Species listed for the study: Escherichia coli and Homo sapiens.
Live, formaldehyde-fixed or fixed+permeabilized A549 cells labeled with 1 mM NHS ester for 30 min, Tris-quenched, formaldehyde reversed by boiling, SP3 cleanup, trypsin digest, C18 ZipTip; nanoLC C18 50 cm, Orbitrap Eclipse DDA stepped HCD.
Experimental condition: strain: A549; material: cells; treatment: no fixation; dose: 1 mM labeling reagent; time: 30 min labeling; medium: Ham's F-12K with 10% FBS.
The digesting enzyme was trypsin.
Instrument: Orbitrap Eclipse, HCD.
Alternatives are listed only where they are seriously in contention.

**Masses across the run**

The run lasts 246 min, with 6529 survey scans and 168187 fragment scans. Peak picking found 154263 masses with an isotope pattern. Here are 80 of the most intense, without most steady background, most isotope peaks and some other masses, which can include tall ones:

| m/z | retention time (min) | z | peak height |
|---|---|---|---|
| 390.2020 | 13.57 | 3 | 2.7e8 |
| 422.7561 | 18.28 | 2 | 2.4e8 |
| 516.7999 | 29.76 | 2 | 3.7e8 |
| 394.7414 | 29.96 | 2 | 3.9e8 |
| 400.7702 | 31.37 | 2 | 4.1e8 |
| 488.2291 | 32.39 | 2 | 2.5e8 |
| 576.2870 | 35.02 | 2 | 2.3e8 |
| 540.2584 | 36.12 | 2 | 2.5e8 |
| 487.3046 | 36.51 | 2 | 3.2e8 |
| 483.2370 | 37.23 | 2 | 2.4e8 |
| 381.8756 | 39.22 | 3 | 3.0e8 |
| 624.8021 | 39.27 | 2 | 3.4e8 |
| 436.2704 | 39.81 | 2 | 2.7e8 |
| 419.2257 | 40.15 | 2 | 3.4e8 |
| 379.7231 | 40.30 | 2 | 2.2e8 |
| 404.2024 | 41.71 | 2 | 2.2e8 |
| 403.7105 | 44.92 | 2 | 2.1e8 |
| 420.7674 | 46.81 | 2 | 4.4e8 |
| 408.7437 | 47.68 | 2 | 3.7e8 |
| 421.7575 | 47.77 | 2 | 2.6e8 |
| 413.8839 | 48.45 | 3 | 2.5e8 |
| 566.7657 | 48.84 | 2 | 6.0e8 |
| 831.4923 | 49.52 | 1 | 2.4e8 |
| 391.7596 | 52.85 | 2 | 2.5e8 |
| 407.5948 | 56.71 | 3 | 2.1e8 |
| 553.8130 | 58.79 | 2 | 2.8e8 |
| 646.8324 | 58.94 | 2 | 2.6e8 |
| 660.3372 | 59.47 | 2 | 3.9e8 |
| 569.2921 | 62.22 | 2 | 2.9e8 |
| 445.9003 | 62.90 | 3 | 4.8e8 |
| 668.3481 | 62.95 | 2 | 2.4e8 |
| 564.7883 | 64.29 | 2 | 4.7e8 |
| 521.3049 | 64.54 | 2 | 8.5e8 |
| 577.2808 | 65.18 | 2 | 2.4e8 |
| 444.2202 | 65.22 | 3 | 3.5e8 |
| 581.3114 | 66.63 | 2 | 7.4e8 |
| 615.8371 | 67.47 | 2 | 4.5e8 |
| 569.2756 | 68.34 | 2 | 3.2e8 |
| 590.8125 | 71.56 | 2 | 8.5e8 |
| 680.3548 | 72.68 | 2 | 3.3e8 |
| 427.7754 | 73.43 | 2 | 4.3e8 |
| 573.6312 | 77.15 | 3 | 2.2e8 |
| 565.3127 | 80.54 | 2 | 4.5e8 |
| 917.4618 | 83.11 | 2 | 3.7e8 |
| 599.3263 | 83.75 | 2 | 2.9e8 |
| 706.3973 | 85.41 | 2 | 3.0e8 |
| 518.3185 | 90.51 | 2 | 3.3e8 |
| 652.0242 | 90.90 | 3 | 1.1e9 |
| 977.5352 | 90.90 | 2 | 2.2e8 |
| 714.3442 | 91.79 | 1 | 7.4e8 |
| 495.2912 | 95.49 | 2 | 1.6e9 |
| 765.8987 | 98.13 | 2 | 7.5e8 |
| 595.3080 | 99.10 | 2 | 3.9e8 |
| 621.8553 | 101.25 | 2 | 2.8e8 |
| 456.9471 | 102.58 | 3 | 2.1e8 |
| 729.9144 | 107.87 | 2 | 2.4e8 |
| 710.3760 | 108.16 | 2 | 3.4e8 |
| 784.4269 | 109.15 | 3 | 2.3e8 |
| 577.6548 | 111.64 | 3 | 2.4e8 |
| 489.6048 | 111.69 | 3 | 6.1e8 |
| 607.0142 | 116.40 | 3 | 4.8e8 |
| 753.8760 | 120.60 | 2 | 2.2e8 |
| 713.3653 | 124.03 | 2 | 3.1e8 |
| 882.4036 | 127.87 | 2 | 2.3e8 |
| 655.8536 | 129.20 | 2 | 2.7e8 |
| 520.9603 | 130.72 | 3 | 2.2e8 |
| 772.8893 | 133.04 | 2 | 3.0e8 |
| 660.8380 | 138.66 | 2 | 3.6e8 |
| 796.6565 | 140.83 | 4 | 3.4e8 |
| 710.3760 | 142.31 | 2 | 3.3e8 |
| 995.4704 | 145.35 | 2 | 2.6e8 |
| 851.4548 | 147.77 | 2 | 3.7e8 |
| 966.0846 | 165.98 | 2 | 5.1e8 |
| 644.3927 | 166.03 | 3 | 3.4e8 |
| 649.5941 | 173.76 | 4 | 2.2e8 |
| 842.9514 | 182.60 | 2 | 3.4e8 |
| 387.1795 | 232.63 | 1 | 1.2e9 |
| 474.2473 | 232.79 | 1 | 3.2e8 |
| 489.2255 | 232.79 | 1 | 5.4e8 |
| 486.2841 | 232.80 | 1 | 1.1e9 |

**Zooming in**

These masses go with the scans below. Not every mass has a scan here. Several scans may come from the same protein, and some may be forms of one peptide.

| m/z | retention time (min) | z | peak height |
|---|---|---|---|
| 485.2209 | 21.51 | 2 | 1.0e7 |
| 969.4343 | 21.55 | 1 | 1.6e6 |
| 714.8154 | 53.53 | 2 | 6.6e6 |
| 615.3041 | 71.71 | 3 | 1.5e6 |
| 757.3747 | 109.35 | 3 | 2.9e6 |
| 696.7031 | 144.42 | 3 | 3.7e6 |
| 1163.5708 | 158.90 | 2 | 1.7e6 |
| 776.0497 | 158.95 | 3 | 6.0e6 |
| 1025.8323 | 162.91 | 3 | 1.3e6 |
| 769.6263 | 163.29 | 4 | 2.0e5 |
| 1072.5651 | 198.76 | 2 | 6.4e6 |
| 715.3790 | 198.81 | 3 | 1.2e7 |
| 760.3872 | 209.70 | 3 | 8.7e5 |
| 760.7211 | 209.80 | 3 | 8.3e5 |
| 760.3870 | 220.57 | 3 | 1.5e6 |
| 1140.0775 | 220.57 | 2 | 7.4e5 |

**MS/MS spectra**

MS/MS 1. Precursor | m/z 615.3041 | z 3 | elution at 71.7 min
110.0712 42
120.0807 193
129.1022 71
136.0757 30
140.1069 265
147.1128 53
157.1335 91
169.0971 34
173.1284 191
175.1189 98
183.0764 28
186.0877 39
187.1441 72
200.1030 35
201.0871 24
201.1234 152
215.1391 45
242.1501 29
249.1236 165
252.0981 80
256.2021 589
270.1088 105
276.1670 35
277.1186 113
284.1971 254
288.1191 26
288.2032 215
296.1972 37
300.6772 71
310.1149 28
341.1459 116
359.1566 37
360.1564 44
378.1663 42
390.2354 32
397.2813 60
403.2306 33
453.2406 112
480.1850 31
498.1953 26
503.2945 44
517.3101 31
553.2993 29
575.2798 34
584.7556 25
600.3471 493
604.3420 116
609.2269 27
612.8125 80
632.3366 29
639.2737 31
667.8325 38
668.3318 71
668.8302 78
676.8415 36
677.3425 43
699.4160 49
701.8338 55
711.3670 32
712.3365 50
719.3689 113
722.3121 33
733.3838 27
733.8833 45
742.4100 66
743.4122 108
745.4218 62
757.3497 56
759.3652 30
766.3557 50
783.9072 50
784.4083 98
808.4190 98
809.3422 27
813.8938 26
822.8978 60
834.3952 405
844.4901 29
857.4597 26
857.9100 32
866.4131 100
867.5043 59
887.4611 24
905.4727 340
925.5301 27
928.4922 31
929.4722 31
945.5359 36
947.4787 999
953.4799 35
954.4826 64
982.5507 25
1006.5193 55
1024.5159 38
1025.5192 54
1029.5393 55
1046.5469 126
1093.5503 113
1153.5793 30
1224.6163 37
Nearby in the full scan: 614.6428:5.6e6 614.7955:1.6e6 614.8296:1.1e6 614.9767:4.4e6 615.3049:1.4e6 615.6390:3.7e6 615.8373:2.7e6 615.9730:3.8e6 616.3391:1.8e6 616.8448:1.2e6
Sequence: FETLQAQAGK(cm)HGDDLR (very low, 35%)
From: Keratin, type II cytoskeletal 7 (KRT7, P08729) (or a close relative), if the peptide is right
Identified fragments: 110.0712 Imm-H | 120.0807 Imm-F | 175.1189 y1 | 249.1236 a2 | 277.1186 b2 | 288.2032 y2 | 360.1564 b3-H2O | 378.1663 b3 | 403.2306 y3 | 575.2798 y5 | 712.3365 y6

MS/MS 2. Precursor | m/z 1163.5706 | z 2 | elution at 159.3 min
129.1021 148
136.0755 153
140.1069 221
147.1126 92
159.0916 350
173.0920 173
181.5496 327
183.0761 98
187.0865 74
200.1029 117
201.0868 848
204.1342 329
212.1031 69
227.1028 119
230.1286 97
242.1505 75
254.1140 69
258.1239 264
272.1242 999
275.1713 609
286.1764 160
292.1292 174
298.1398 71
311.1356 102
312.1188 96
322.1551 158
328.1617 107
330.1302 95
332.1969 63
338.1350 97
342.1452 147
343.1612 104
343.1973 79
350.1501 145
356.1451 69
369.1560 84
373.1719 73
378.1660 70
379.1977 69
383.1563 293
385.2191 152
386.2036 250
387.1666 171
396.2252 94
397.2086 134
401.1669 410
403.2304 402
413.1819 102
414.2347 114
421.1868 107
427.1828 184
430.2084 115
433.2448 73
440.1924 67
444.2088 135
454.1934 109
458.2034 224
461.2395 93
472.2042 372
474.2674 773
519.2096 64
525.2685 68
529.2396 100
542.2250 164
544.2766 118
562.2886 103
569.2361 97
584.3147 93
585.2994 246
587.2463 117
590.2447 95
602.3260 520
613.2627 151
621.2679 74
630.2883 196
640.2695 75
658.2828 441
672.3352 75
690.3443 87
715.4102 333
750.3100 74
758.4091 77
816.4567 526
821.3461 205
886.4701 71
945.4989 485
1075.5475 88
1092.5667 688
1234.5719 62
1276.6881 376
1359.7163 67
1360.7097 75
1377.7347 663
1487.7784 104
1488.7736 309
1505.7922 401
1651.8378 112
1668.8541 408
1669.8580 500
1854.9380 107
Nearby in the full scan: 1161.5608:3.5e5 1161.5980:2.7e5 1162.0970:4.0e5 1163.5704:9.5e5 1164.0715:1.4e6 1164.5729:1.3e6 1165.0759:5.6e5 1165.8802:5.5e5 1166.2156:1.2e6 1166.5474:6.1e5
Sequence: AEAEAWYQTK(prop)FETLQAQAGK (high, 90%)
From: Keratin, type II cytoskeletal 7 (KRT7, P08729) (or a close relative)
Identified fragments: 129.1021 y1-H2O | 136.0755 Imm-Y | 147.1126 y1 | 159.0916 Imm-W | 173.0920 a2 | 183.0761 b2-H2O | 200.1029 QA internal | 201.0868 b2 | 204.1342 y2 | 230.1286 AW-CO internal | 242.1505 LQ internal | 254.1140 b3-H2O | 258.1239 AW internal | 272.1242 b3 | 275.1713 y3 | 286.1764 TK(prop) internal | 292.1292 YQ internal | 312.1188 EAE-H2O internal | 322.1551 WY-CO internal | 328.1617 QAQ internal | 330.1302 EAE internal | 332.1969 K(prop)F internal | 343.1973 TLQ internal | 350.1501 WY internal | 369.1560 EAW-H2O internal | 373.1719 a4 | 378.1660 FET internal | 383.1563 b4-H2O | 385.2191 y4-H2O | 386.2036 y4-NH3 | 387.1666 EAW internal | 396.2252 QTK(prop)-H2O internal | 401.1669 b4 | 403.2304 y4 | 414.2347 QTK(prop) internal | 421.1868 AWY internal | 433.2448 TK(prop)F internal | 444.2088 a5 | 454.1934 b5-H2O | 458.2034 AEAW internal | 461.2395 K(prop)FE internal | 472.2042 b5 | 474.2674 y5 | 562.2886 TK(prop)FE internal | 585.2994 y6-NH3 | 602.3260 y6 | 630.2883 a6 | 640.2695 b6-H2O | 658.2828 b6 | 715.4102 y7 | 816.4567 y8 | 821.3461 b7 | 945.4989 y9 | 1075.5475 y10-NH3 | 1092.5667 y10 | 1234.5719 b10 | 1276.6881 y11 | 1359.7163 y12-H2O | 1360.7097 y12-NH3 | 1377.7347 y12 | 1487.7784 y13-H2O | 1488.7736 y13-NH3 | 1505.7922 y13 | 1651.8378 y14-NH3 | 1668.8541 y14 | 1669.8580 y14 iso1 | 1854.9380 y15

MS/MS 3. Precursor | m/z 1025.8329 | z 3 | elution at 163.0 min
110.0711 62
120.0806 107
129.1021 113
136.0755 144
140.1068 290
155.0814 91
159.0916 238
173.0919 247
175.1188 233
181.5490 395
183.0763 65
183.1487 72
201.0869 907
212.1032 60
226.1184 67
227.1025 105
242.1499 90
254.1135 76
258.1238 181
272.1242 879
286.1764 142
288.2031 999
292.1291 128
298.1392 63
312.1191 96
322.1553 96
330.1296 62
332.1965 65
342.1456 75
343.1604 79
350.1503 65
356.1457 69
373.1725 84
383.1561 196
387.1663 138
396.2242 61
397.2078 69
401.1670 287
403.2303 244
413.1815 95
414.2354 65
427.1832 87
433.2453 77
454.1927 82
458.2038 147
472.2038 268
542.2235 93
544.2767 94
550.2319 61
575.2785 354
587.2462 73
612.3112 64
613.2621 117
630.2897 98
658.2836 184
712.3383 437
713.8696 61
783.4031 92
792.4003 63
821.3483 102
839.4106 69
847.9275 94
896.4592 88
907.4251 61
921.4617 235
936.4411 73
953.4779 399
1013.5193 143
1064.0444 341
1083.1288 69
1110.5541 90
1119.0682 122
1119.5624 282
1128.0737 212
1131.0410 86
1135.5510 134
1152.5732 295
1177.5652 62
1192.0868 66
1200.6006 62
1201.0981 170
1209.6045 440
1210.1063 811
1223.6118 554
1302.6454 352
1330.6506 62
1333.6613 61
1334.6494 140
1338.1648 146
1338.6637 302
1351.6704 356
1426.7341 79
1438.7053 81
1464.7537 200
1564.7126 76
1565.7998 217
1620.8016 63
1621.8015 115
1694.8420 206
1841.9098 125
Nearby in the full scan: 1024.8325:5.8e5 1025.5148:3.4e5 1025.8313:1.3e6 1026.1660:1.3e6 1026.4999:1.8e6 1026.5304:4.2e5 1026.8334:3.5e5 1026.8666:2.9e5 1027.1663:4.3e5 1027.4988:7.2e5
Compared with scan 2, the neutral mass is about 749.35 Da heavier. Recurring here: that scan's b2, b3, b4, b5, b6 and b7. Moved by the same mass: scan 2's y1 to 896.4592 (y7 here), y2 to 953.4779 (y8 here), y4 to 1152.5732 (y10 here), y5 to 1223.6118 (y11 here), y6 to 1351.6704 (y12 here).
Sequence: AEAEAWYQTK(prop)FETLQAQAGK(prop)HGDDLR (high, 90%)
From: Keratin, type II cytoskeletal 7 (KRT7, P08729) (or a close relative)
Identified fragments: 110.0711 Imm-H | 120.0806 Imm-F | 136.0755 Imm-Y | 159.0916 Imm-W | 173.0919 a2 | 175.1188 y1 | 183.0763 b2-H2O | 201.0869 b2 | 242.1499 LQ internal | 254.1135 b3-H2O | 258.1238 AW internal | 272.1242 b3 | 286.1764 TK(prop) internal | 288.2031 y2 | 292.1291 YQ internal | 312.1191 EAE-H2O internal | 322.1553 WY-CO internal | 330.1296 EAE internal | 332.1965 K(prop)F internal | 350.1503 WY internal | 373.1725 a4 | 383.1561 b4-H2O | 387.1663 EAW internal | 396.2242 QTK(prop)-H2O internal | 401.1670 b4 | 403.2303 y3 | 414.2354 QTK(prop) internal | 433.2453 TK(prop)F internal | 454.1927 b5-H2O | 458.2038 AEAW internal | 472.2038 b5 | 550.2319 EAWY internal | 575.2785 y5 | 612.3112 y11^2 | 630.2897 a6 | 658.2836 b6 | 712.3383 y6 | 783.4031 y14^2 | 821.3483 b7 | 839.4106 y15-NH3^2 | 847.9275 y15^2 | 896.4592 y7 | 921.4617 y16^2 | 953.4779 y8 | 1013.5193 y17^2 | 1064.0444 y18^2 | 1119.0682 y19-H2O^2 | 1119.5624 y19-NH3^2 | 1128.0737 y19^2 | 1135.5510 y10-NH3 | 1152.5732 y10 | 1200.6006 y20-H2O^2 | 1201.0981 y20-NH3^2 | 1209.6045 y20^2 | 1210.1063 y20^2 iso1 | 1223.6118 y11 | 1302.6454 y21^2 | 1333.6613 y12-H2O | 1334.6494 y12-NH3 | 1338.1648 y22^2 | 1338.6637 y22^2 iso1 | 1351.6704 y12 | 1464.7537 y13 | 1565.7998 y14 | 1694.8420 y15 | 1841.9098 y16

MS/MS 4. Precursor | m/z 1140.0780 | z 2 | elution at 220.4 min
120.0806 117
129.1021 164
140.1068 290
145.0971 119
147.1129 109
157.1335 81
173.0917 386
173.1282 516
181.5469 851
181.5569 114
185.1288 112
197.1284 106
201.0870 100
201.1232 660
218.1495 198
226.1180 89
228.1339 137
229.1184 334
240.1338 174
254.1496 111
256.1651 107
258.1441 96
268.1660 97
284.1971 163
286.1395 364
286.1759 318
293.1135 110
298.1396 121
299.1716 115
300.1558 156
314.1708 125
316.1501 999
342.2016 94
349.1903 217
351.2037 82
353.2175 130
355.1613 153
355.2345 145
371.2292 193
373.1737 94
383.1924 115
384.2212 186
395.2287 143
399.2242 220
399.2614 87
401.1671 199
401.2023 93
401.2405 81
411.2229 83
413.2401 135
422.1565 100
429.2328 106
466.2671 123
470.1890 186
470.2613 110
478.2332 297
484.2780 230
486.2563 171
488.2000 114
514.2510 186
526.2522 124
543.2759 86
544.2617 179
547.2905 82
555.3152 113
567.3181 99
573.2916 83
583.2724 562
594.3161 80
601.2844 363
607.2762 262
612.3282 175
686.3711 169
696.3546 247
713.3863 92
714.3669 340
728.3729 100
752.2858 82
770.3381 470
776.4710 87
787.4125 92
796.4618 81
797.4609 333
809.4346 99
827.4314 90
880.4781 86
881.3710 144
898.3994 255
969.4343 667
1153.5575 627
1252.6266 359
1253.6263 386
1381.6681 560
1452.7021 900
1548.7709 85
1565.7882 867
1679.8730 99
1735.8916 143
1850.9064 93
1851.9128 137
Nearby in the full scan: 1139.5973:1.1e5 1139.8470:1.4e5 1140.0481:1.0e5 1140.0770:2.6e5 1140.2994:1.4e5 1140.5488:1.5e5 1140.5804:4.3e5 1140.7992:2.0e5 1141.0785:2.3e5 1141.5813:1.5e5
Sequence: SLDLDGIIAEVK(prop)AQYEEMAK (high, 90%)
From: Keratin, type II cytoskeletal 7 (KRT7, P08729) (or a close relative)
Identified fragments: 129.1021 y1-H2O | 147.1129 y1 | 157.1335 IA-CO internal | 173.0917 AE-CO internal | 173.1282 a2 | 185.1288 IA internal | 201.0870 AE internal | 201.1232 b2 | 218.1495 y2 | 229.1184 LD internal | 256.1651 K(prop)A internal | 284.1971 VK(prop) internal | 286.1395 LDG internal | 293.1135 YE internal | 298.1396 b3-H2O | 300.1558 AEV internal | 314.1708 IAE internal | 316.1501 b3 | 342.2016 LDL internal | 349.1903 y3 | 355.2345 VK(prop)A internal | 384.2212 K(prop)AQ internal | 395.2287 EVK(prop)-H2O internal | 399.2242 LDGI internal | 401.1671 DLDG internal | 401.2405 a4 | 411.2229 b4-H2O | 413.2401 EVK(prop) internal | 422.1565 YEE internal | 429.2328 b4 | 478.2332 y4 | 484.2780 AEVK(prop) internal | 526.2522 b5-H2O | 544.2617 b5 | 547.2905 K(prop)AQY internal | 573.2916 a6 | 583.2724 b6-H2O | 601.2844 b6 | 607.2762 y5 | 686.3711 a7 | 696.3546 b7-H2O | 714.3669 b7 | 770.3381 y6 | 809.4346 b8-H2O | 880.4781 b9-H2O | 881.3710 y7-NH3 | 898.3994 y7 | 969.4343 y8 | 1153.5575 y9 | 1252.6266 y10 | 1253.6263 y10 iso1 | 1381.6681 y11 | 1452.7021 y12 | 1548.7709 y13-NH3 | 1565.7882 y13 | 1735.8916 y15 | 1850.9064 y16 | 1851.9128 y16 iso1

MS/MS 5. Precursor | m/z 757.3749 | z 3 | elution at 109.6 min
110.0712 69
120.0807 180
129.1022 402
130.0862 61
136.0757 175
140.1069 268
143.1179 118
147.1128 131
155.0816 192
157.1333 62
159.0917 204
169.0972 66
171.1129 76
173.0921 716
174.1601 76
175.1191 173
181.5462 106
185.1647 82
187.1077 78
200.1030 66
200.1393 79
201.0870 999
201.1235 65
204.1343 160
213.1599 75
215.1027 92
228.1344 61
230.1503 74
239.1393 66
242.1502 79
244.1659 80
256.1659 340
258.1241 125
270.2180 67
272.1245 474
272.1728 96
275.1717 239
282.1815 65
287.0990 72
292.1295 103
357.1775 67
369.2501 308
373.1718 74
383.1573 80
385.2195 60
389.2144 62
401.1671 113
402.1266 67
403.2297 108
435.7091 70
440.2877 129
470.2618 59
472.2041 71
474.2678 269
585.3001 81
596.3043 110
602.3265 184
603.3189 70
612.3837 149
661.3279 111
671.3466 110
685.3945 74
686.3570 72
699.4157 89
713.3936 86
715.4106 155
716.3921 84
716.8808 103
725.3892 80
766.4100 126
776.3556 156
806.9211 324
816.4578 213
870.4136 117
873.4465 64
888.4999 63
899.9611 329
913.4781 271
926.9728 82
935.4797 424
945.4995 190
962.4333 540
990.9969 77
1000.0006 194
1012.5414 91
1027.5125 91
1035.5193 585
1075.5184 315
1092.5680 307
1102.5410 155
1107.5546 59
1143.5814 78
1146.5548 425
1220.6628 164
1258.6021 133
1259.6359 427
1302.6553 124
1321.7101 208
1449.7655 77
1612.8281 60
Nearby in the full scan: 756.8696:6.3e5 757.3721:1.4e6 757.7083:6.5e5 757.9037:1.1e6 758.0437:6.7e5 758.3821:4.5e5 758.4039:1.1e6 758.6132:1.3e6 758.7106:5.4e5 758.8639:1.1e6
Against scan 2, the neutral mass is about 56.02 Da lighter. The peaks in common include scan 2's y3, y4, y5, y6, y7, y8, y9 and y10. Moved by the same mass: that scan's y11 to 1220.6628, y12 to 1321.7101, y13 to 1449.7655, y14 to 1612.8281.
Sequence: AEAEAWYQTKFETLQAQAGK (very high, 99%)
From: Keratin, type II cytoskeletal 7 (KRT7, P08729) (or a close relative)
Identified fragments: 120.0807 Imm-F | 129.1022 y1-H2O | 130.0862 y1-NH3 | 136.0757 Imm-Y | 147.1128 y1 | 159.0917 Imm-W | 173.0921 a2 | 187.1077 y2-NH3 | 200.1030 QA internal | 201.0870 b2 | 204.1343 y2 | 230.1503 TK internal | 242.1502 LQ internal | 258.1241 AW internal | 272.1245 b3 | 275.1717 y3 | 292.1295 YQ internal | 373.1718 a4 | 383.1573 b4-H2O | 385.2195 y4-H2O | 401.1671 b4 | 403.2297 y4 | 472.2041 b5 | 474.2678 y5 | 585.3001 y6-NH3 | 602.3265 y6 | 715.4106 y7 | 716.8808 y13-NH3^2 | 725.3892 y13^2 | 806.9211 y14^2 | 816.4578 y8 | 899.9611 y15^2 | 926.9728 y16-NH3^2 | 935.4797 y16^2 | 945.4995 y9 | 990.9969 y17-H2O^2 | 1000.0006 y17^2 | 1035.5193 y18^2 | 1092.5680 y10 | 1220.6628 y11 | 1321.7101 y12 | 1449.7655 y13 | 1612.8281 y14

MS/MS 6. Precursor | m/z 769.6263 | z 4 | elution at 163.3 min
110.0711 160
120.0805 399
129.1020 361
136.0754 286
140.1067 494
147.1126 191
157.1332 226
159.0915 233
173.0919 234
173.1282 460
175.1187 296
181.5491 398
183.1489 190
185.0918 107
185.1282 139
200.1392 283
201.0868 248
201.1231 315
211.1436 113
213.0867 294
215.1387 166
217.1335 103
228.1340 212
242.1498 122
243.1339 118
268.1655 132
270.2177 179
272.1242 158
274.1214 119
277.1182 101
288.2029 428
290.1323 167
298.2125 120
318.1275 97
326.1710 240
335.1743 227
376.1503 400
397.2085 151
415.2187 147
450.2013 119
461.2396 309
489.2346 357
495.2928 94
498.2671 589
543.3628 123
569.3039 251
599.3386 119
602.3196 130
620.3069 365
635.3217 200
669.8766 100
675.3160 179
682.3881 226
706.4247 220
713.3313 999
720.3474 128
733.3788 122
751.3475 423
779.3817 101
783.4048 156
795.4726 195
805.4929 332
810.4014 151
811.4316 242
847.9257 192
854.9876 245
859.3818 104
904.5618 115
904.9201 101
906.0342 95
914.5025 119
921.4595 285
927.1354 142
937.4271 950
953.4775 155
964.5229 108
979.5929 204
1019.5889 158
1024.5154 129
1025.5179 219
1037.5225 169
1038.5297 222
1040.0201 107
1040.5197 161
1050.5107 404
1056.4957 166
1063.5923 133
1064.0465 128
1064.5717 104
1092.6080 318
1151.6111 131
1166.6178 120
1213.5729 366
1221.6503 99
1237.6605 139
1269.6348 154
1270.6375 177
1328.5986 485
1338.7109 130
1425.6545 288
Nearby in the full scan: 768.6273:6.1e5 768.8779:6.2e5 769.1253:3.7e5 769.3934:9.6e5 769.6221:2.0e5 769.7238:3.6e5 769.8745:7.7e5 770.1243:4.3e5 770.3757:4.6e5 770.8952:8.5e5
Sequence: AEAEAWYQTK(prop)FETLQAQAGK(prop)HGDDLR (low, 40%)
From: Keratin, type II cytoskeletal 7 (KRT7, P08729) (or a close relative), if the peptide is right
Identified fragments: 110.0711 Imm-H | 120.0805 Imm-F | 136.0754 Imm-Y | 159.0915 Imm-W | 173.0919 a2 | 175.1187 y1 | 201.0868 b2 | 272.1242 b3 | 288.2029 y2 | 783.4048 y14^2 | 847.9257 y15^2 | 921.4595 y16^2 | 953.4775 y8 | 1024.5154 y9 | 1064.0465 y18^2

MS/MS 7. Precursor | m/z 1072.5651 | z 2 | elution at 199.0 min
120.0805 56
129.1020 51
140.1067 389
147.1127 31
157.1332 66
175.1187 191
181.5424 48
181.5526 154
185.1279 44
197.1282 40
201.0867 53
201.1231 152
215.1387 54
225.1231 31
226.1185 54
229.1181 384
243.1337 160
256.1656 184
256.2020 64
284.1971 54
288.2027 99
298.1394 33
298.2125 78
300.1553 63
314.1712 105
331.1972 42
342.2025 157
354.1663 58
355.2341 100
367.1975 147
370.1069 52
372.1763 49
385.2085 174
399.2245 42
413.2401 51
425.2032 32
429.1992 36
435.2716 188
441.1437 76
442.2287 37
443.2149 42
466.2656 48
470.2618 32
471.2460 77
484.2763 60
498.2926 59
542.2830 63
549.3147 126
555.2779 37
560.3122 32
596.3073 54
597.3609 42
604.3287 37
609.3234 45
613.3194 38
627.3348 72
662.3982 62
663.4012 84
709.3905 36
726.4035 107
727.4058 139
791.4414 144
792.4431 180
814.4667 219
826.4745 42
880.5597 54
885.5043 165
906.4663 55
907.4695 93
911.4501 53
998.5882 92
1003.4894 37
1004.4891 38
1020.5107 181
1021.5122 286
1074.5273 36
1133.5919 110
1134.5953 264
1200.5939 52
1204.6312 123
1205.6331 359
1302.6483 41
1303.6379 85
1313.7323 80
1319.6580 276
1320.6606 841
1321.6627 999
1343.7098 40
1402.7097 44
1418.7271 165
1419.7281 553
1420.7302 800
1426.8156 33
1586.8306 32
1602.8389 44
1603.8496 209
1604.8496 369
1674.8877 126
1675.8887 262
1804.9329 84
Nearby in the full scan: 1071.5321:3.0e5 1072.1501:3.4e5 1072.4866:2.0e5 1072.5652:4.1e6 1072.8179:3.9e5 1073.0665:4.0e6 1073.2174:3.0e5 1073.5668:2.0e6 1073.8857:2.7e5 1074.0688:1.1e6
Sequence: VELEAK(prop)VDALNDEINFLR (high, 90%)
From: Keratin, type II cytoskeletal 7 (KRT7, P08729) (or a close relative)
Identified fragments: 120.0805 Imm-F | 175.1187 y1 | 201.1231 a2 | 229.1181 b2 | 288.2027 y2 | 300.1553 DAL internal | 314.1712 LEA internal | 342.2025 b3 | 354.1663 ELE-H2O internal | 355.2341 AK(prop)V internal | 367.1975 EAK(prop)-H2O internal | 372.1763 ELE internal | 385.2085 EAK(prop) internal | 399.2245 K(prop)VD internal | 435.2716 y3 | 443.2149 ELEA internal | 470.2618 AK(prop)VD internal | 471.2460 b4 | 484.2763 EAK(prop)V internal | 498.2926 LEAK(prop) internal | 542.2830 b5 | 549.3147 y4 | 662.3982 y5 | 726.4035 b6 | 791.4414 y6 | 906.4663 y7 | 1003.4894 y8-NH3 | 1004.4891 y8-NH3 iso1 | 1020.5107 y8 | 1133.5919 y9 | 1204.6312 y10 | 1319.6580 y11 | 1418.7271 y12 | 1602.8389 y13

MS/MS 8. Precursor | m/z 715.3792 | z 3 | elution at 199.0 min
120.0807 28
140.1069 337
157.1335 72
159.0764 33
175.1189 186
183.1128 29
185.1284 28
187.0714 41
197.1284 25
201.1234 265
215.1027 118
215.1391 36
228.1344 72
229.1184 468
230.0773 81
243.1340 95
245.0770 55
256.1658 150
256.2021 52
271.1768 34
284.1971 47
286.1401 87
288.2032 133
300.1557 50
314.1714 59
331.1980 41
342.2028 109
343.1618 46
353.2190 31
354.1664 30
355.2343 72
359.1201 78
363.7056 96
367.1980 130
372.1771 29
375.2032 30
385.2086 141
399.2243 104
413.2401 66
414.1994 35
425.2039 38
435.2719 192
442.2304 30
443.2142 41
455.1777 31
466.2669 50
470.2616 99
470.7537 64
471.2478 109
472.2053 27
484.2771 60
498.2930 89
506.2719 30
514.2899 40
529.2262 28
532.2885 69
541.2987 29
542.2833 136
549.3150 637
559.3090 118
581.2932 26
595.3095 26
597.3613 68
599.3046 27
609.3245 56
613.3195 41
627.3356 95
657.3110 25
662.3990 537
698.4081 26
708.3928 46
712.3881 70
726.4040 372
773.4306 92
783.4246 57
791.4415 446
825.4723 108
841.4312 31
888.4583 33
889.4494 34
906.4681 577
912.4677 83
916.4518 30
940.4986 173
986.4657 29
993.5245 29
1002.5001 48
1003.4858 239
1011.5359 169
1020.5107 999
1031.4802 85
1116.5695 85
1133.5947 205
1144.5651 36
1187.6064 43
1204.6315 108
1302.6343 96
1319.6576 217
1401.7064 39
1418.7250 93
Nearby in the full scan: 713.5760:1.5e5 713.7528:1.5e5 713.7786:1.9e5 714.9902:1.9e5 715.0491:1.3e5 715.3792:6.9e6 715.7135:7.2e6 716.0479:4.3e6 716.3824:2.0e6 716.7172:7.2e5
The same neutral mass as scan 7, in a different charge state and at about the same time. Recurring here: that scan's y5, y6, y7, y8, y9, y10, y11 and y12.
Sequence: VELEAK(prop)VDALNDEINFLR (high, 90%)
From: Keratin, type II cytoskeletal 7 (KRT7, P08729) (or a close relative)
Identified fragments: 120.0807 Imm-F | 157.1335 AL-CO internal | 159.0764 DA-CO internal | 175.1189 y1 | 185.1284 AL internal | 187.0714 DA internal | 201.1234 a2 | 215.1027 VD internal | 215.1391 EL-CO internal | 228.1344 LN internal | 229.1184 b2 | 230.0773 ND internal | 243.1340 EL internal | 245.0770 DE internal | 256.1658 AK(prop) internal | 256.2021 K(prop)V-CO internal | 271.1768 y2-NH3 | 284.1971 K(prop)V internal | 286.1401 VDA internal | 288.2032 y2 | 300.1557 DAL internal | 314.1714 LEA internal | 342.2028 b3 | 343.1618 LND internal | 354.1664 ELE-H2O internal | 355.2343 AK(prop)V internal | 359.1201 NDE internal | 363.7056 b6^2 | 367.1980 EAK(prop)-H2O internal | 372.1771 ELE internal | 375.2032 INF internal | 385.2086 EAK(prop) internal | 399.2243 K(prop)VD internal | 413.2401 b7^2 | 414.1994 DALN internal | 435.2719 y3 | 443.2142 ELEA internal | 470.2616 AK(prop)VD internal | 470.7537 b8^2 | 471.2478 b4 | 472.2053 LNDE internal | 484.2771 EAK(prop)V internal | 498.2930 LEAK(prop) internal | 506.2719 b9^2 | 514.2899 a5 | 532.2885 y4-NH3 | 542.2833 b5 | 549.3150 y4 | 662.3990 y5 | 698.4081 a6 | 708.3928 b6-H2O | 726.4040 b6 | 773.4306 y6-H2O | 791.4415 y6 | 825.4723 b7 | 888.4583 y7-H2O | 889.4494 y7-NH3 | 906.4681 y7 | 940.4986 b8 | 993.5245 b9-H2O | 1002.5001 y8-H2O | 1003.4858 y8-NH3 | 1011.5359 b9 | 1020.5107 y8 | 1116.5695 y9-NH3 | 1133.5947 y9 | 1187.6064 y10-NH3 | 1204.6315 y10 | 1302.6343 y11-NH3 | 1319.6576 y11 | 1401.7064 y12-NH3 | 1418.7250 y12

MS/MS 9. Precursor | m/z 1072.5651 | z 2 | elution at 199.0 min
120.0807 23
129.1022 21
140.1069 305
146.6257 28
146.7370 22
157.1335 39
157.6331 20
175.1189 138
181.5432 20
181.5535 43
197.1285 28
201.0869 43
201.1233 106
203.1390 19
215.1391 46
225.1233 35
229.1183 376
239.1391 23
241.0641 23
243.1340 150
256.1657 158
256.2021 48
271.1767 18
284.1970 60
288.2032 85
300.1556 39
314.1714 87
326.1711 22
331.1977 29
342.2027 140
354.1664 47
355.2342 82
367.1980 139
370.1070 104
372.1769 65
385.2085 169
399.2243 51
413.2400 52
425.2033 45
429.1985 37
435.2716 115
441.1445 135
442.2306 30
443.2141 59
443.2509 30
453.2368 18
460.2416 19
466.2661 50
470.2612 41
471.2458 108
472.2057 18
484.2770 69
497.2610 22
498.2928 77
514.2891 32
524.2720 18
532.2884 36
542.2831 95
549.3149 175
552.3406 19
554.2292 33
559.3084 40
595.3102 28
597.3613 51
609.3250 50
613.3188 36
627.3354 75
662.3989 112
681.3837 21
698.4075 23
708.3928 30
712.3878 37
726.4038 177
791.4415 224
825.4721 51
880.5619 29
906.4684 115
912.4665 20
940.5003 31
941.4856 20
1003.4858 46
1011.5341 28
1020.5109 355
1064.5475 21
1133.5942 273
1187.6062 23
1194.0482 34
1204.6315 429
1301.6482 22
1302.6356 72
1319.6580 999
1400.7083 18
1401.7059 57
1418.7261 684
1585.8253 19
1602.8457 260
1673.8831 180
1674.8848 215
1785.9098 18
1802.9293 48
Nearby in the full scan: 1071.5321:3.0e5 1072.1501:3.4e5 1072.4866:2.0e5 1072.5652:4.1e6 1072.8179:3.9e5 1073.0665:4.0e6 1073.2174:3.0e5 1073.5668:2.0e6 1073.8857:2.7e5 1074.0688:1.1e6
Same precursor as scan 7 and at about the same time. The peaks in common include that scan's y6, y7, y8, y9, y10, y11, y12 and y13.
Sequence: VELEAK(prop)VDALNDEINFLR (high, 90%)
From: Keratin, type II cytoskeletal 7 (KRT7, P08729) (or a close relative)
Identified fragments: 120.0807 Imm-F | 175.1189 y1 | 201.0869 EA internal | 201.1233 a2 | 215.1391 EL-CO internal | 225.1233 EL-H2O internal | 229.1183 b2 | 243.1340 EL internal | 256.1657 AK(prop) internal | 256.2021 K(prop)V-CO internal | 271.1767 y2-NH3 | 284.1970 K(prop)V internal | 288.2032 y2 | 300.1556 DAL internal | 314.1714 LEA internal | 342.2027 b3 | 354.1664 ELE-H2O internal | 355.2342 AK(prop)V internal | 367.1980 EAK(prop)-H2O internal | 372.1769 ELE internal | 385.2085 EAK(prop) internal | 399.2243 K(prop)VD internal | 435.2716 y3 | 443.2141 ELEA internal | 443.2509 a4 | 453.2368 b4-H2O | 470.2612 AK(prop)VD internal | 471.2458 b4 | 472.2057 LNDE internal | 484.2770 EAK(prop)V internal | 497.2610 b9-H2O^2 | 498.2928 LEAK(prop) internal | 514.2891 a5 | 524.2720 b5-H2O | 532.2884 y4-NH3 | 542.2831 b5 | 549.3149 y4 | 662.3989 y5 | 698.4075 a6 | 708.3928 b6-H2O | 726.4038 b6 | 791.4415 y6 | 825.4721 b7 | 906.4684 y7 | 940.5003 b8 | 1003.4858 y8-NH3 | 1011.5341 b9 | 1020.5109 y8 | 1133.5942 y9 | 1187.6062 y10-NH3 | 1204.6315 y10 | 1301.6482 y11-H2O | 1302.6356 y11-NH3 | 1319.6580 y11 | 1400.7083 y12-H2O | 1401.7059 y12-NH3 | 1418.7261 y12 | 1585.8253 y13-NH3 | 1602.8457 y13 | 1673.8831 y14 | 1674.8848 y14 iso1 | 1785.9098 y15-NH3 | 1802.9293 y15

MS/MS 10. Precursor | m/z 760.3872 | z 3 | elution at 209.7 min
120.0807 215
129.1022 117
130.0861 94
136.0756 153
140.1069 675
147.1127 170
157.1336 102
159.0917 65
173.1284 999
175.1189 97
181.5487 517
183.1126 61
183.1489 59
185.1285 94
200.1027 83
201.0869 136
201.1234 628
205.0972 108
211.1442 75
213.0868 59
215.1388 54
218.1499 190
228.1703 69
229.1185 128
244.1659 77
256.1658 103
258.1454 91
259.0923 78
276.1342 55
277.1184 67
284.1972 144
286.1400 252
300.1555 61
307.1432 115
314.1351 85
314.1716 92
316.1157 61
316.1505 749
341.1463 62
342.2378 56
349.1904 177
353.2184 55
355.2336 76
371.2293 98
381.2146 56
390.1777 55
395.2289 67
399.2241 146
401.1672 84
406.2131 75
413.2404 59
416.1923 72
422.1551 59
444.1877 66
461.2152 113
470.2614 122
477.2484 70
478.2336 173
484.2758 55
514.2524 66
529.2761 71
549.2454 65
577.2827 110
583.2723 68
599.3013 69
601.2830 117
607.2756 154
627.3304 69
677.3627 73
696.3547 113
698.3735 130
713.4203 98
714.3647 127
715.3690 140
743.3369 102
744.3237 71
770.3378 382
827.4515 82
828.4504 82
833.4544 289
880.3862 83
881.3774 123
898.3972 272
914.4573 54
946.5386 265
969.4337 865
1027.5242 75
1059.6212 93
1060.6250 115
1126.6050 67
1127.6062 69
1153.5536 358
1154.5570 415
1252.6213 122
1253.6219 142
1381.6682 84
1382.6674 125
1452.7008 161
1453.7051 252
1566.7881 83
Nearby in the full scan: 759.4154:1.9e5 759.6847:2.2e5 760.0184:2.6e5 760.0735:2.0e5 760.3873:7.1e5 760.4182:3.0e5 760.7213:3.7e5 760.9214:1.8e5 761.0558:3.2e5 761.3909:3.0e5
Same neutral mass as scan 4, in a different charge state, but 11 min earlier. Recurring here: scan 4's y5, y6, y7, y8, y9, y10, y11 and y12.
Sequence: SLDLDGIIAEVK(prop)AQYEEMAK (high, 90%)
From: Keratin, type II cytoskeletal 7 (KRT7, P08729) (or a close relative)
Identified fragments: 129.1022 y1-H2O | 130.0861 y1-NH3 | 136.0756 Imm-Y | 147.1127 y1 | 157.1336 IA-CO internal | 173.1284 a2 | 183.1126 b2-H2O | 185.1285 IA internal | 200.1027 AQ internal | 201.0869 AE internal | 201.1234 b2 | 218.1499 y2 | 228.1703 K(prop)A-CO internal | 229.1185 LD internal | 256.1658 K(prop)A internal | 259.0923 EE internal | 284.1972 VK(prop) internal | 286.1400 LDG internal | 300.1555 AEV internal | 314.1716 IAE internal | 316.1505 b3 | 349.1904 y3 | 355.2336 VK(prop)A internal | 395.2289 EVK(prop)-H2O internal | 399.2241 LDGI internal | 401.1672 DLDG internal | 413.2404 EVK(prop) internal | 422.1551 YEE internal | 478.2336 y4 | 484.2758 AEVK(prop) internal | 577.2827 y9^2 | 583.2723 b6-H2O | 601.2830 b6 | 607.2756 y5 | 696.3547 b7-H2O | 714.3647 b7 | 770.3378 y6 | 827.4515 b8 | 828.4504 b8 iso1 | 880.3862 y7-H2O | 881.3774 y7-NH3 | 898.3972 y7 | 969.4337 y8 | 1027.5242 b10 | 1126.6050 b11 | 1127.6062 b11 iso1 | 1153.5536 y9 | 1154.5570 y9 iso1 | 1252.6213 y10 | 1253.6219 y10 iso1 | 1381.6682 y11 | 1382.6674 y11 iso1 | 1452.7008 y12 | 1453.7051 y12 iso1

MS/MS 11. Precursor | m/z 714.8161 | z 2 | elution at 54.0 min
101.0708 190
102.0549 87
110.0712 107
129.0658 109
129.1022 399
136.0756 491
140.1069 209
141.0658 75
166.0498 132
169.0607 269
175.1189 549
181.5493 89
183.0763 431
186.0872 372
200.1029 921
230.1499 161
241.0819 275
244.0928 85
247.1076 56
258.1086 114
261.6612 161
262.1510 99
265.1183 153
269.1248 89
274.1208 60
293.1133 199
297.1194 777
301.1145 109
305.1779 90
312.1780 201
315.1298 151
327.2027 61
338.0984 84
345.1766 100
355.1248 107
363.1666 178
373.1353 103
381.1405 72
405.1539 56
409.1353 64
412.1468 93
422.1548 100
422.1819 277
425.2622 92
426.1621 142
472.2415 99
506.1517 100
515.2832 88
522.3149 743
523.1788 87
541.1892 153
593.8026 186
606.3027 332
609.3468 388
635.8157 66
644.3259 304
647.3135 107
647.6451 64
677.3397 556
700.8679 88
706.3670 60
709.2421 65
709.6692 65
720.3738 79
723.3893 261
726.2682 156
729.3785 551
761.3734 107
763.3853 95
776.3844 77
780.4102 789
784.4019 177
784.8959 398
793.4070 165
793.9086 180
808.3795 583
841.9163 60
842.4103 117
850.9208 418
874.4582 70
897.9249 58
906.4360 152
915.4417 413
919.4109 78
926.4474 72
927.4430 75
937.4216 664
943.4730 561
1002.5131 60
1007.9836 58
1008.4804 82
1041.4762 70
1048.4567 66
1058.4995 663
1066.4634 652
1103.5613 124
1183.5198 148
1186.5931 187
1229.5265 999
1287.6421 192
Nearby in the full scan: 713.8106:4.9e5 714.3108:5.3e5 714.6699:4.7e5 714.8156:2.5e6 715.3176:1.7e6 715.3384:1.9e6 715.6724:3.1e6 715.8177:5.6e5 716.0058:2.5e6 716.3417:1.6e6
Sequence: AQYEEMAK(prop)C(cam)SR (high, 90%)
From: Keratin, type II cytoskeletal 7 (KRT7, P08729) (or a close relative)
Identified fragments: 101.0708 Imm-Q | 102.0549 Imm-E | 136.0756 Imm-Y | 175.1189 y1 | 183.0763 b2-NH3 | 200.1029 b2 | 262.1510 y2 | 363.1666 b3 | 405.1539 y3-NH3 | 422.1548 YEE internal | 422.1819 y3 | 606.3027 y4 | 677.3397 y5 | 808.3795 y6 | 919.4109 y7-H2O | 937.4216 y7 | 1048.4567 y8-H2O | 1066.4634 y8 | 1229.5265 y9

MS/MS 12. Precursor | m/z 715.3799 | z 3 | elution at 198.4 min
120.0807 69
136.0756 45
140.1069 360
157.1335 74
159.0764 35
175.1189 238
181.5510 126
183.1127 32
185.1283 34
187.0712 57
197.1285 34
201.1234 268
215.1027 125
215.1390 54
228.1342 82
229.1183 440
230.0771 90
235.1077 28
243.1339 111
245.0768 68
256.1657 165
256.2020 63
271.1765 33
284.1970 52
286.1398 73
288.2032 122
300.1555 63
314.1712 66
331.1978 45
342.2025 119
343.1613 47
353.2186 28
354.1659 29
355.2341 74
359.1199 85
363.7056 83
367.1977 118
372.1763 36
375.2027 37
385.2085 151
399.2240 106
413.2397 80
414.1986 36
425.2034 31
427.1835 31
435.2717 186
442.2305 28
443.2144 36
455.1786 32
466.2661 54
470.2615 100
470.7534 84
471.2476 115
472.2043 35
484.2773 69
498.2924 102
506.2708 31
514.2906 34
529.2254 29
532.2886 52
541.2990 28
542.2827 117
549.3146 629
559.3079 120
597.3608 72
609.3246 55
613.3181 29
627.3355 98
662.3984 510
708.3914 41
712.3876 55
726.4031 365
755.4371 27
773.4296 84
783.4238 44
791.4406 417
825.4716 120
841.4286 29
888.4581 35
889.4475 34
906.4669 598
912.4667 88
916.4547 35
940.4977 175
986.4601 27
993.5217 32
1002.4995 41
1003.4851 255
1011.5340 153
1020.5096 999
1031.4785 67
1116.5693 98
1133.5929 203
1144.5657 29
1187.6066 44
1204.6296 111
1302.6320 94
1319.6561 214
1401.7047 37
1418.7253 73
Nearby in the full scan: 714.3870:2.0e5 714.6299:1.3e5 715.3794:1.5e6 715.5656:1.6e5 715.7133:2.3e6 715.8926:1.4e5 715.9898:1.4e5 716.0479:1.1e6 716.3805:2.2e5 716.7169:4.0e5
Same precursor as scan 8. The peaks in common include that scan's y5, y6, y7, y8, y9, y10, y11 and y12.
Sequence: VELEAK(prop)VDALNDEINFLR (high, 90%)
From: Keratin, type II cytoskeletal 7 (KRT7, P08729) (or a close relative)
Identified fragments: 120.0807 Imm-F | 157.1335 AL-CO internal | 159.0764 DA-CO internal | 175.1189 y1 | 185.1283 AL internal | 187.0712 DA internal | 201.1234 a2 | 215.1027 VD internal | 215.1390 EL-CO internal | 228.1342 LN internal | 229.1183 b2 | 230.0771 ND internal | 243.1339 EL internal | 245.0768 DE internal | 256.1657 AK(prop) internal | 256.2020 K(prop)V-CO internal | 271.1765 y2-NH3 | 284.1970 K(prop)V internal | 286.1398 VDA internal | 288.2032 y2 | 300.1555 DAL internal | 314.1712 LEA internal | 342.2025 b3 | 343.1613 LND internal | 354.1659 ELE-H2O internal | 355.2341 AK(prop)V internal | 359.1199 NDE internal | 363.7056 b6^2 | 367.1977 EAK(prop)-H2O internal | 372.1763 ELE internal | 375.2027 INF internal | 385.2085 EAK(prop) internal | 399.2240 K(prop)VD internal | 413.2397 b7^2 | 414.1986 DALN internal | 435.2717 y3 | 443.2144 ELEA internal | 470.2615 AK(prop)VD internal | 470.7534 b8^2 | 471.2476 b4 | 472.2043 LNDE internal | 484.2773 EAK(prop)V internal | 498.2924 LEAK(prop) internal | 506.2708 b9^2 | 514.2906 a5 | 532.2886 y4-NH3 | 542.2827 b5 | 549.3146 y4 | 662.3984 y5 | 708.3914 b6-H2O | 726.4031 b6 | 773.4296 y6-H2O | 791.4406 y6 | 825.4716 b7 | 888.4581 y7-H2O | 889.4475 y7-NH3 | 906.4669 y7 | 940.4977 b8 | 993.5217 b9-H2O | 1002.4995 y8-H2O | 1003.4851 y8-NH3 | 1011.5340 b9 | 1020.5096 y8 | 1116.5693 y9-NH3 | 1133.5929 y9 | 1187.6066 y10-NH3 | 1204.6296 y10 | 1302.6320 y11-NH3 | 1319.6561 y11 | 1401.7047 y12-NH3 | 1418.7253 y12

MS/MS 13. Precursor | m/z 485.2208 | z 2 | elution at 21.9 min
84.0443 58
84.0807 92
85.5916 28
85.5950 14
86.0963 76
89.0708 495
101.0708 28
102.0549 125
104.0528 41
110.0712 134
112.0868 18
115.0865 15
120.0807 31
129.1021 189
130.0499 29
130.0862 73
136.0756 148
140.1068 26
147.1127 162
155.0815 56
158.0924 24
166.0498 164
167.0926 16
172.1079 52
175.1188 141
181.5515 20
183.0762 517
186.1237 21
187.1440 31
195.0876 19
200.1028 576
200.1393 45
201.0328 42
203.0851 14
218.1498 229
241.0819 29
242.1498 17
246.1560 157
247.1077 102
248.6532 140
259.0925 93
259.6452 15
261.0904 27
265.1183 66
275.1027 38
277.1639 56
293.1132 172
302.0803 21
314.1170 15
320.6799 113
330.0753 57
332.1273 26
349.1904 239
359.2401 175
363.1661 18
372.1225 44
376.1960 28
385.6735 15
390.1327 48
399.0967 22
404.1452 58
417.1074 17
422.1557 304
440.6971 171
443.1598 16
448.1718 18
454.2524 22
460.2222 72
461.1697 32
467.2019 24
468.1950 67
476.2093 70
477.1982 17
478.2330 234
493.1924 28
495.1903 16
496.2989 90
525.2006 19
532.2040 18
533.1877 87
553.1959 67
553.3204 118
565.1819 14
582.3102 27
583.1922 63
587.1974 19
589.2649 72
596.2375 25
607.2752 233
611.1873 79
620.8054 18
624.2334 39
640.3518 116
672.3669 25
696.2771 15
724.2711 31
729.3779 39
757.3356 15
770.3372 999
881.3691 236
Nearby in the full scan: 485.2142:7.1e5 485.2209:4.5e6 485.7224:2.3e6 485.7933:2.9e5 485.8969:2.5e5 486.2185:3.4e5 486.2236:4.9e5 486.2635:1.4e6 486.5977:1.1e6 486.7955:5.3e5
Relative to scan 11, this peptide measures about 459.19 Da lighter. Recurring here: scan 11's b2 and b3. Moved by the same mass: that scan's y4 to 147.1127 (y1 here), y5 to 218.1498 (y2 here), y6 to 349.1904 (y3 here), y7 to 478.2330 (y4 here), y8 to 607.2752 (y5 here).
Sequence: AQYEEMAK (very high, 99%)
From: Keratin, type II cytoskeletal 7 (KRT7, P08729) (or a close relative)
Identified fragments: 84.0443 Imm-E-H2O | 84.0807 Imm-K-NH3 | 101.0708 Imm-Q | 102.0549 Imm-E | 104.0528 Imm-M | 129.1021 y1-H2O | 130.0862 y1-NH3 | 136.0756 Imm-Y | 147.1127 y1 | 172.1079 a2 | 183.0762 b2-NH3 | 200.1028 b2 | 200.1393 y2-H2O | 203.0851 MA internal | 218.1498 y2 | 241.0819 EE-H2O internal | 259.0925 EE internal | 261.0904 EM internal | 265.1183 YE-CO internal | 275.1027 YE-H2O internal | 293.1132 YE internal | 314.1170 EMA-H2O internal | 332.1273 EMA internal | 349.1904 y3 | 363.1661 b3 | 372.1225 EEM-H2O internal | 385.6735 y6^2 | 390.1327 EEM internal | 404.1452 YEE-H2O internal | 422.1557 YEE internal | 440.6971 y7-H2O^2 | 460.2222 y4-H2O | 461.1697 EEMA internal | 478.2330 y4 | 553.1959 YEEM internal | 589.2649 y5-H2O | 607.2752 y5 | 770.3372 y6 | 881.3691 y7-NH3

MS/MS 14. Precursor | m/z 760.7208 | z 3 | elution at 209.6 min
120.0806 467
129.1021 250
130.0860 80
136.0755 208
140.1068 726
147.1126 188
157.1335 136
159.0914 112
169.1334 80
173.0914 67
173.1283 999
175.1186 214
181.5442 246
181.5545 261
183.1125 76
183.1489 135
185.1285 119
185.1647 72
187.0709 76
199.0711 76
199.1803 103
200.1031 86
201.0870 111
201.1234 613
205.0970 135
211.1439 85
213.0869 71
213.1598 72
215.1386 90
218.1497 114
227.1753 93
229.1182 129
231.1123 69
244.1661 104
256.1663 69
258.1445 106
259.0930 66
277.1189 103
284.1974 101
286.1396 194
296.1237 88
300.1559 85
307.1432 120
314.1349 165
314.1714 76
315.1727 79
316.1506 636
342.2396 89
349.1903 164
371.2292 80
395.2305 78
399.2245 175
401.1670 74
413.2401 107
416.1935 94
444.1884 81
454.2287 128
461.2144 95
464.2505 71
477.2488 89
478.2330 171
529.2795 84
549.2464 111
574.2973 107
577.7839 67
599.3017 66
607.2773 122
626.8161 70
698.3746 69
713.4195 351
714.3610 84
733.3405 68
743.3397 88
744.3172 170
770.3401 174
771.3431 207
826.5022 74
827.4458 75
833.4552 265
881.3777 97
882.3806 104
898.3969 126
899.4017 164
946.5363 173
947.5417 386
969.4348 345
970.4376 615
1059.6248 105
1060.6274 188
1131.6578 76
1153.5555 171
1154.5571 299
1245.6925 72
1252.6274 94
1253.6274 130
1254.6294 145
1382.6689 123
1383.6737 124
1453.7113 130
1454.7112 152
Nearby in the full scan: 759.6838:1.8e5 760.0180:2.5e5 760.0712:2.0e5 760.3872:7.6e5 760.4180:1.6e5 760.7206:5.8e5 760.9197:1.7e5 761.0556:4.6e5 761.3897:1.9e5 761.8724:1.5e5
Relative to scan 4, the neutral mass is about 1.00 Da heavier. Shared peaks include that scan's y1, y2, y3, y4, y5, y6, y7 and y8. Moved by the same mass: scan 4's y9 to 1154.5571, y10 to 1253.6274, y11 to 1382.6689, y12 to 1453.7113.
Sequence: SLDLDGIIAEVK(cam)AQYEEMAK (high, 90%)
From: Keratin, type II cytoskeletal 7 (KRT7, P08729) (or a close relative)
Identified fragments: 129.1021 y1-H2O | 130.0860 y1-NH3 | 136.0755 Imm-Y | 147.1126 y1 | 173.1283 a2 | 183.1125 b2-H2O | 201.1234 b2 | 218.1497 y2 | 284.1974 GII internal | 286.1396 LDG internal | 300.1559 AEV internal | 314.1714 IAE internal | 316.1506 b3 | 349.1903 y3 | 399.2245 LDGI internal | 401.1670 DLDG internal | 413.2401 IAEV internal | 478.2330 y4 | 577.7839 y9^2 | 607.2773 y5 | 714.3610 b7 | 770.3401 y6 | 827.4458 b8 | 881.3777 y7-NH3 | 882.3806 y7-NH3 iso1 | 898.3969 y7 | 969.4348 y8 | 1154.5571 y9 | 1253.6274 y10 | 1254.6294 y10 iso1 | 1382.6689 y11 | 1383.6737 y11 iso1 | 1453.7113 y12 | 1454.7112 y12 iso1

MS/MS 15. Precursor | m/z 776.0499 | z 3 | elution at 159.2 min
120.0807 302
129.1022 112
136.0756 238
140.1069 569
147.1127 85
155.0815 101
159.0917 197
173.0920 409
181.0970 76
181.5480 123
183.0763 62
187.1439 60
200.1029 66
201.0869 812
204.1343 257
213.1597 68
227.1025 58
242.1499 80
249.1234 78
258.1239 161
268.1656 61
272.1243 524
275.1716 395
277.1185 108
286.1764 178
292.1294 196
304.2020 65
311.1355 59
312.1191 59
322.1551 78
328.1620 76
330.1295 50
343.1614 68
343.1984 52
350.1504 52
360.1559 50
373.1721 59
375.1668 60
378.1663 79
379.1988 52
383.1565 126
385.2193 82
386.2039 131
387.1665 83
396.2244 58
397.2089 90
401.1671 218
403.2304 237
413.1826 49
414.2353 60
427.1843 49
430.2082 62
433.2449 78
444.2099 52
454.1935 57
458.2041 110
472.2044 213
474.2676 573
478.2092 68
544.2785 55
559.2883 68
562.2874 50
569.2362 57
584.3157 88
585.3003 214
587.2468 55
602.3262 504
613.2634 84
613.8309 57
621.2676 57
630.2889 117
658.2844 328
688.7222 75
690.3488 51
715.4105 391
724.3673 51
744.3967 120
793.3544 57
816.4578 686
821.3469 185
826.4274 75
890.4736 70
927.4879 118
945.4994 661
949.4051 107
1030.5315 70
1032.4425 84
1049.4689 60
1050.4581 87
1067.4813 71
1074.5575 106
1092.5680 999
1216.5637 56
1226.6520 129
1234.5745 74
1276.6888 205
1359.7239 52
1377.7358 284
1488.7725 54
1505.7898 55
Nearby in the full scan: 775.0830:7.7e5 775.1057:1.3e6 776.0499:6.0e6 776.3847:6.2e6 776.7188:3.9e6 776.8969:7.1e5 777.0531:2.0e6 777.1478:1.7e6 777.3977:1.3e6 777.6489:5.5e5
The same neutral mass as scan 2, at another charge and at about the same time. Shared peaks include that scan's y6, y7, y8, y9, y10, y11, y12 and y13.
Sequence: AEAEAWYQTK(prop)FETLQAQAGK (high, 90%)
From: Keratin, type II cytoskeletal 7 (KRT7, P08729) (or a close relative)
Identified fragments: 120.0807 Imm-F | 129.1022 y1-H2O | 136.0756 Imm-Y | 147.1127 y1 | 159.0917 Imm-W | 173.0920 a2 | 183.0763 b2-H2O | 200.1029 QA internal | 201.0869 b2 | 204.1343 y2 | 242.1499 LQ internal | 249.1234 FE-CO internal | 258.1239 AW internal | 268.1656 TK(prop)-H2O internal | 272.1243 b3 | 275.1716 y3 | 277.1185 FE internal | 286.1764 TK(prop) internal | 292.1294 YQ internal | 312.1191 EAE-H2O internal | 322.1551 WY-CO internal | 328.1620 QAQ internal | 330.1295 EAE internal | 343.1984 TLQ internal | 350.1504 WY internal | 360.1559 FET-H2O internal | 373.1721 a4 | 378.1663 FET internal | 383.1565 b4-H2O | 385.2193 y4-H2O | 386.2039 y4-NH3 | 387.1665 EAW internal | 396.2244 QTK(prop)-H2O internal | 401.1671 b4 | 403.2304 y4 | 414.2353 QTK(prop) internal | 433.2449 TK(prop)F internal | 444.2099 a5 | 454.1935 b5-H2O | 458.2041 AEAW internal | 472.2044 b5 | 474.2676 y5 | 478.2092 WYQ internal | 562.2874 TK(prop)FE internal | 585.3003 y6-NH3 | 602.3262 y6 | 630.2889 a6 | 658.2844 b6 | 715.4105 y7 | 744.3967 y13-H2O^2 | 793.3544 a7 | 816.4578 y8 | 821.3469 b7 | 826.4274 y14-NH3^2 | 927.4879 y9-H2O | 945.4994 y9 | 949.4051 b8 | 1032.4425 b9-H2O | 1050.4581 b9 | 1074.5575 y10-H2O | 1092.5680 y10 | 1216.5637 b10-H2O | 1234.5745 b10 | 1276.6888 y11 | 1359.7239 y12-H2O | 1377.7358 y12 | 1488.7725 y13-NH3 | 1505.7898 y13

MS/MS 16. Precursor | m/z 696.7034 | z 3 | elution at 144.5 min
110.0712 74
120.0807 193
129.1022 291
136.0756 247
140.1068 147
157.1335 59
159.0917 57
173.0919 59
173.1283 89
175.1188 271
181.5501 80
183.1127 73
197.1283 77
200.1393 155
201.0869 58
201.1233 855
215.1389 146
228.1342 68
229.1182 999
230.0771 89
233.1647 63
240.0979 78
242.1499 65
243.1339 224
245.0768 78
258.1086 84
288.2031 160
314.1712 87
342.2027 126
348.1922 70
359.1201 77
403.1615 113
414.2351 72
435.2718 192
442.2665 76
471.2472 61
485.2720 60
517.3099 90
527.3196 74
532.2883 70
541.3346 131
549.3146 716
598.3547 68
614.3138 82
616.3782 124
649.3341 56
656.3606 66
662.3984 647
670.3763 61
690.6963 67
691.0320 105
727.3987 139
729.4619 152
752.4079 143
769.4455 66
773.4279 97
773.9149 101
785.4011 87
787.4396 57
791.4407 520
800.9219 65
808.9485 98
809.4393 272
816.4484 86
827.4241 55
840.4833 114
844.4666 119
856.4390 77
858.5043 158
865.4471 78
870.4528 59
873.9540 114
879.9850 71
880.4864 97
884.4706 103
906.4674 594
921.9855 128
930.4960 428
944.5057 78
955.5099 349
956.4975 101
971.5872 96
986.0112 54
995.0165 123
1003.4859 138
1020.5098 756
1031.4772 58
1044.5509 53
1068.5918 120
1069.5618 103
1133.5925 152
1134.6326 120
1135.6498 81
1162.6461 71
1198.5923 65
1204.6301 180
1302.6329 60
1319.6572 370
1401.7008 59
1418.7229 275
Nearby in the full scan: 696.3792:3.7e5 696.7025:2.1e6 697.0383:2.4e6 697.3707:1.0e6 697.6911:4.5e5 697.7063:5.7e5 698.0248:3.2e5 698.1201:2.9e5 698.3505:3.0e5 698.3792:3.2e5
Against scan 7, the neutral mass is about 56.03 Da lighter. Recurring here: scan 7's y5, y6, y7, y8, y9, y10, y11 and y12. Shifted by that mass: scan 7's b6 to 670.3763.
Sequence: VELEAKVDALNDEINFLR (very high, 99%)
From: Keratin, type II cytoskeletal 7 (KRT7, P08729) (or a close relative)
Identified fragments: 120.0807 Imm-F | 173.0919 EA-CO internal | 175.1188 y1 | 200.1393 AK internal | 201.0869 EA internal | 201.1233 a2 | 215.1389 EL-CO internal | 228.1342 LN internal | 229.1182 b2 | 230.0771 ND internal | 243.1339 EL internal | 245.0768 DE internal | 288.2031 y2 | 314.1712 LEA internal | 342.2027 b3 | 359.1201 NDE internal | 414.2351 AKVD internal | 435.2718 y3 | 442.2665 LEAK internal | 471.2472 b4 | 532.2883 y4-NH3 | 549.3146 y4 | 649.3341 b12^2 | 662.3984 y5 | 670.3763 b6 | 690.6963 prec-H2O^3 | 691.0320 prec-NH3^3 | 769.4455 b7 | 773.4279 y6-H2O | 773.9149 y13^2 | 791.4407 y6 | 800.9219 y14-NH3^2 | 809.4393 y14^2 | 827.4241 b15^2 | 865.4471 y15-NH3^2 | 873.9540 y15^2 | 884.4706 b8 | 906.4674 y7 | 921.9855 y16-NH3^2 | 930.4960 y16^2 | 955.5099 b9 | 986.0112 y17-H2O^2 | 995.0165 y17^2 | 1003.4859 y8-NH3 | 1020.5098 y8 | 1044.5509 prec^2 | 1068.5918 b10 | 1133.5925 y9 | 1204.6301 y10 | 1302.6329 y11-NH3 | 1319.6572 y11 | 1401.7008 y12-NH3 | 1418.7229 y12

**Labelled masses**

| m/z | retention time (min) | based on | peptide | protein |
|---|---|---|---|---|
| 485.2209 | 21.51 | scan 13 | AQYEEMAK | KRT7 (or a close relative) |
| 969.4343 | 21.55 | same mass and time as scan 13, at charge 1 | AQYEEMAK | KRT7 (or a close relative) |
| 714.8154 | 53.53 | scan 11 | AQYEEMAK(prop)C(cam)SR | KRT7 (or a close relative) |
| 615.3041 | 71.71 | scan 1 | FETLQAQAGK(cm)HGDDLR (only a guess) | KRT7 (or a close relative), if the peptide is right |
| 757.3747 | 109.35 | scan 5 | AEAEAWYQTKFETLQAQAGK | KRT7 (or a close relative) |
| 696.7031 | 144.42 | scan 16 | VELEAKVDALNDEINFLR | KRT7 (or a close relative) |
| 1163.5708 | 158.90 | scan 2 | AEAEAWYQTK(prop)FETLQAQAGK | KRT7 (or a close relative) |
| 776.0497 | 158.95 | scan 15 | AEAEAWYQTK(prop)FETLQAQAGK | KRT7 (or a close relative) |
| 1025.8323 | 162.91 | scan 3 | AEAEAWYQTK(prop)FETLQAQAGK(prop)HGDDLR | KRT7 (or a close relative) |
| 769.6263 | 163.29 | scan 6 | AEAEAWYQTK(prop)FETLQAQAGK(prop)HGDDLR (only a guess) | KRT7 (or a close relative), if the peptide is right |
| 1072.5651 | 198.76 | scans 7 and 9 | VELEAK(prop)VDALNDEINFLR | KRT7 (or a close relative) |
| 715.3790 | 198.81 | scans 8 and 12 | VELEAK(prop)VDALNDEINFLR | KRT7 (or a close relative) |
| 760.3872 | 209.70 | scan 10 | SLDLDGIIAEVK(prop)AQYEEMAK | KRT7 (or a close relative) |
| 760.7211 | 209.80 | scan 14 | SLDLDGIIAEVK(cam)AQYEEMAK | KRT7 (or a close relative) |
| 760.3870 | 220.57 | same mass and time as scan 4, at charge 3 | SLDLDGIIAEVK(prop)AQYEEMAK | KRT7 (or a close relative) |
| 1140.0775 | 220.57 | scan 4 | SLDLDGIIAEVK(prop)AQYEEMAK | KRT7 (or a close relative) |

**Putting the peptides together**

- Scans 2, 3, 4, 5, 7, 8, 9, 10, 11, 12, 13, 14, 15 and 16: 6 peptides of Keratin, type II cytoskeletal 7 (KRT7, P08729). These scans cover residues 209-226 and 254-302 of its 469 residues. Scans 1 and 6 may belong here too.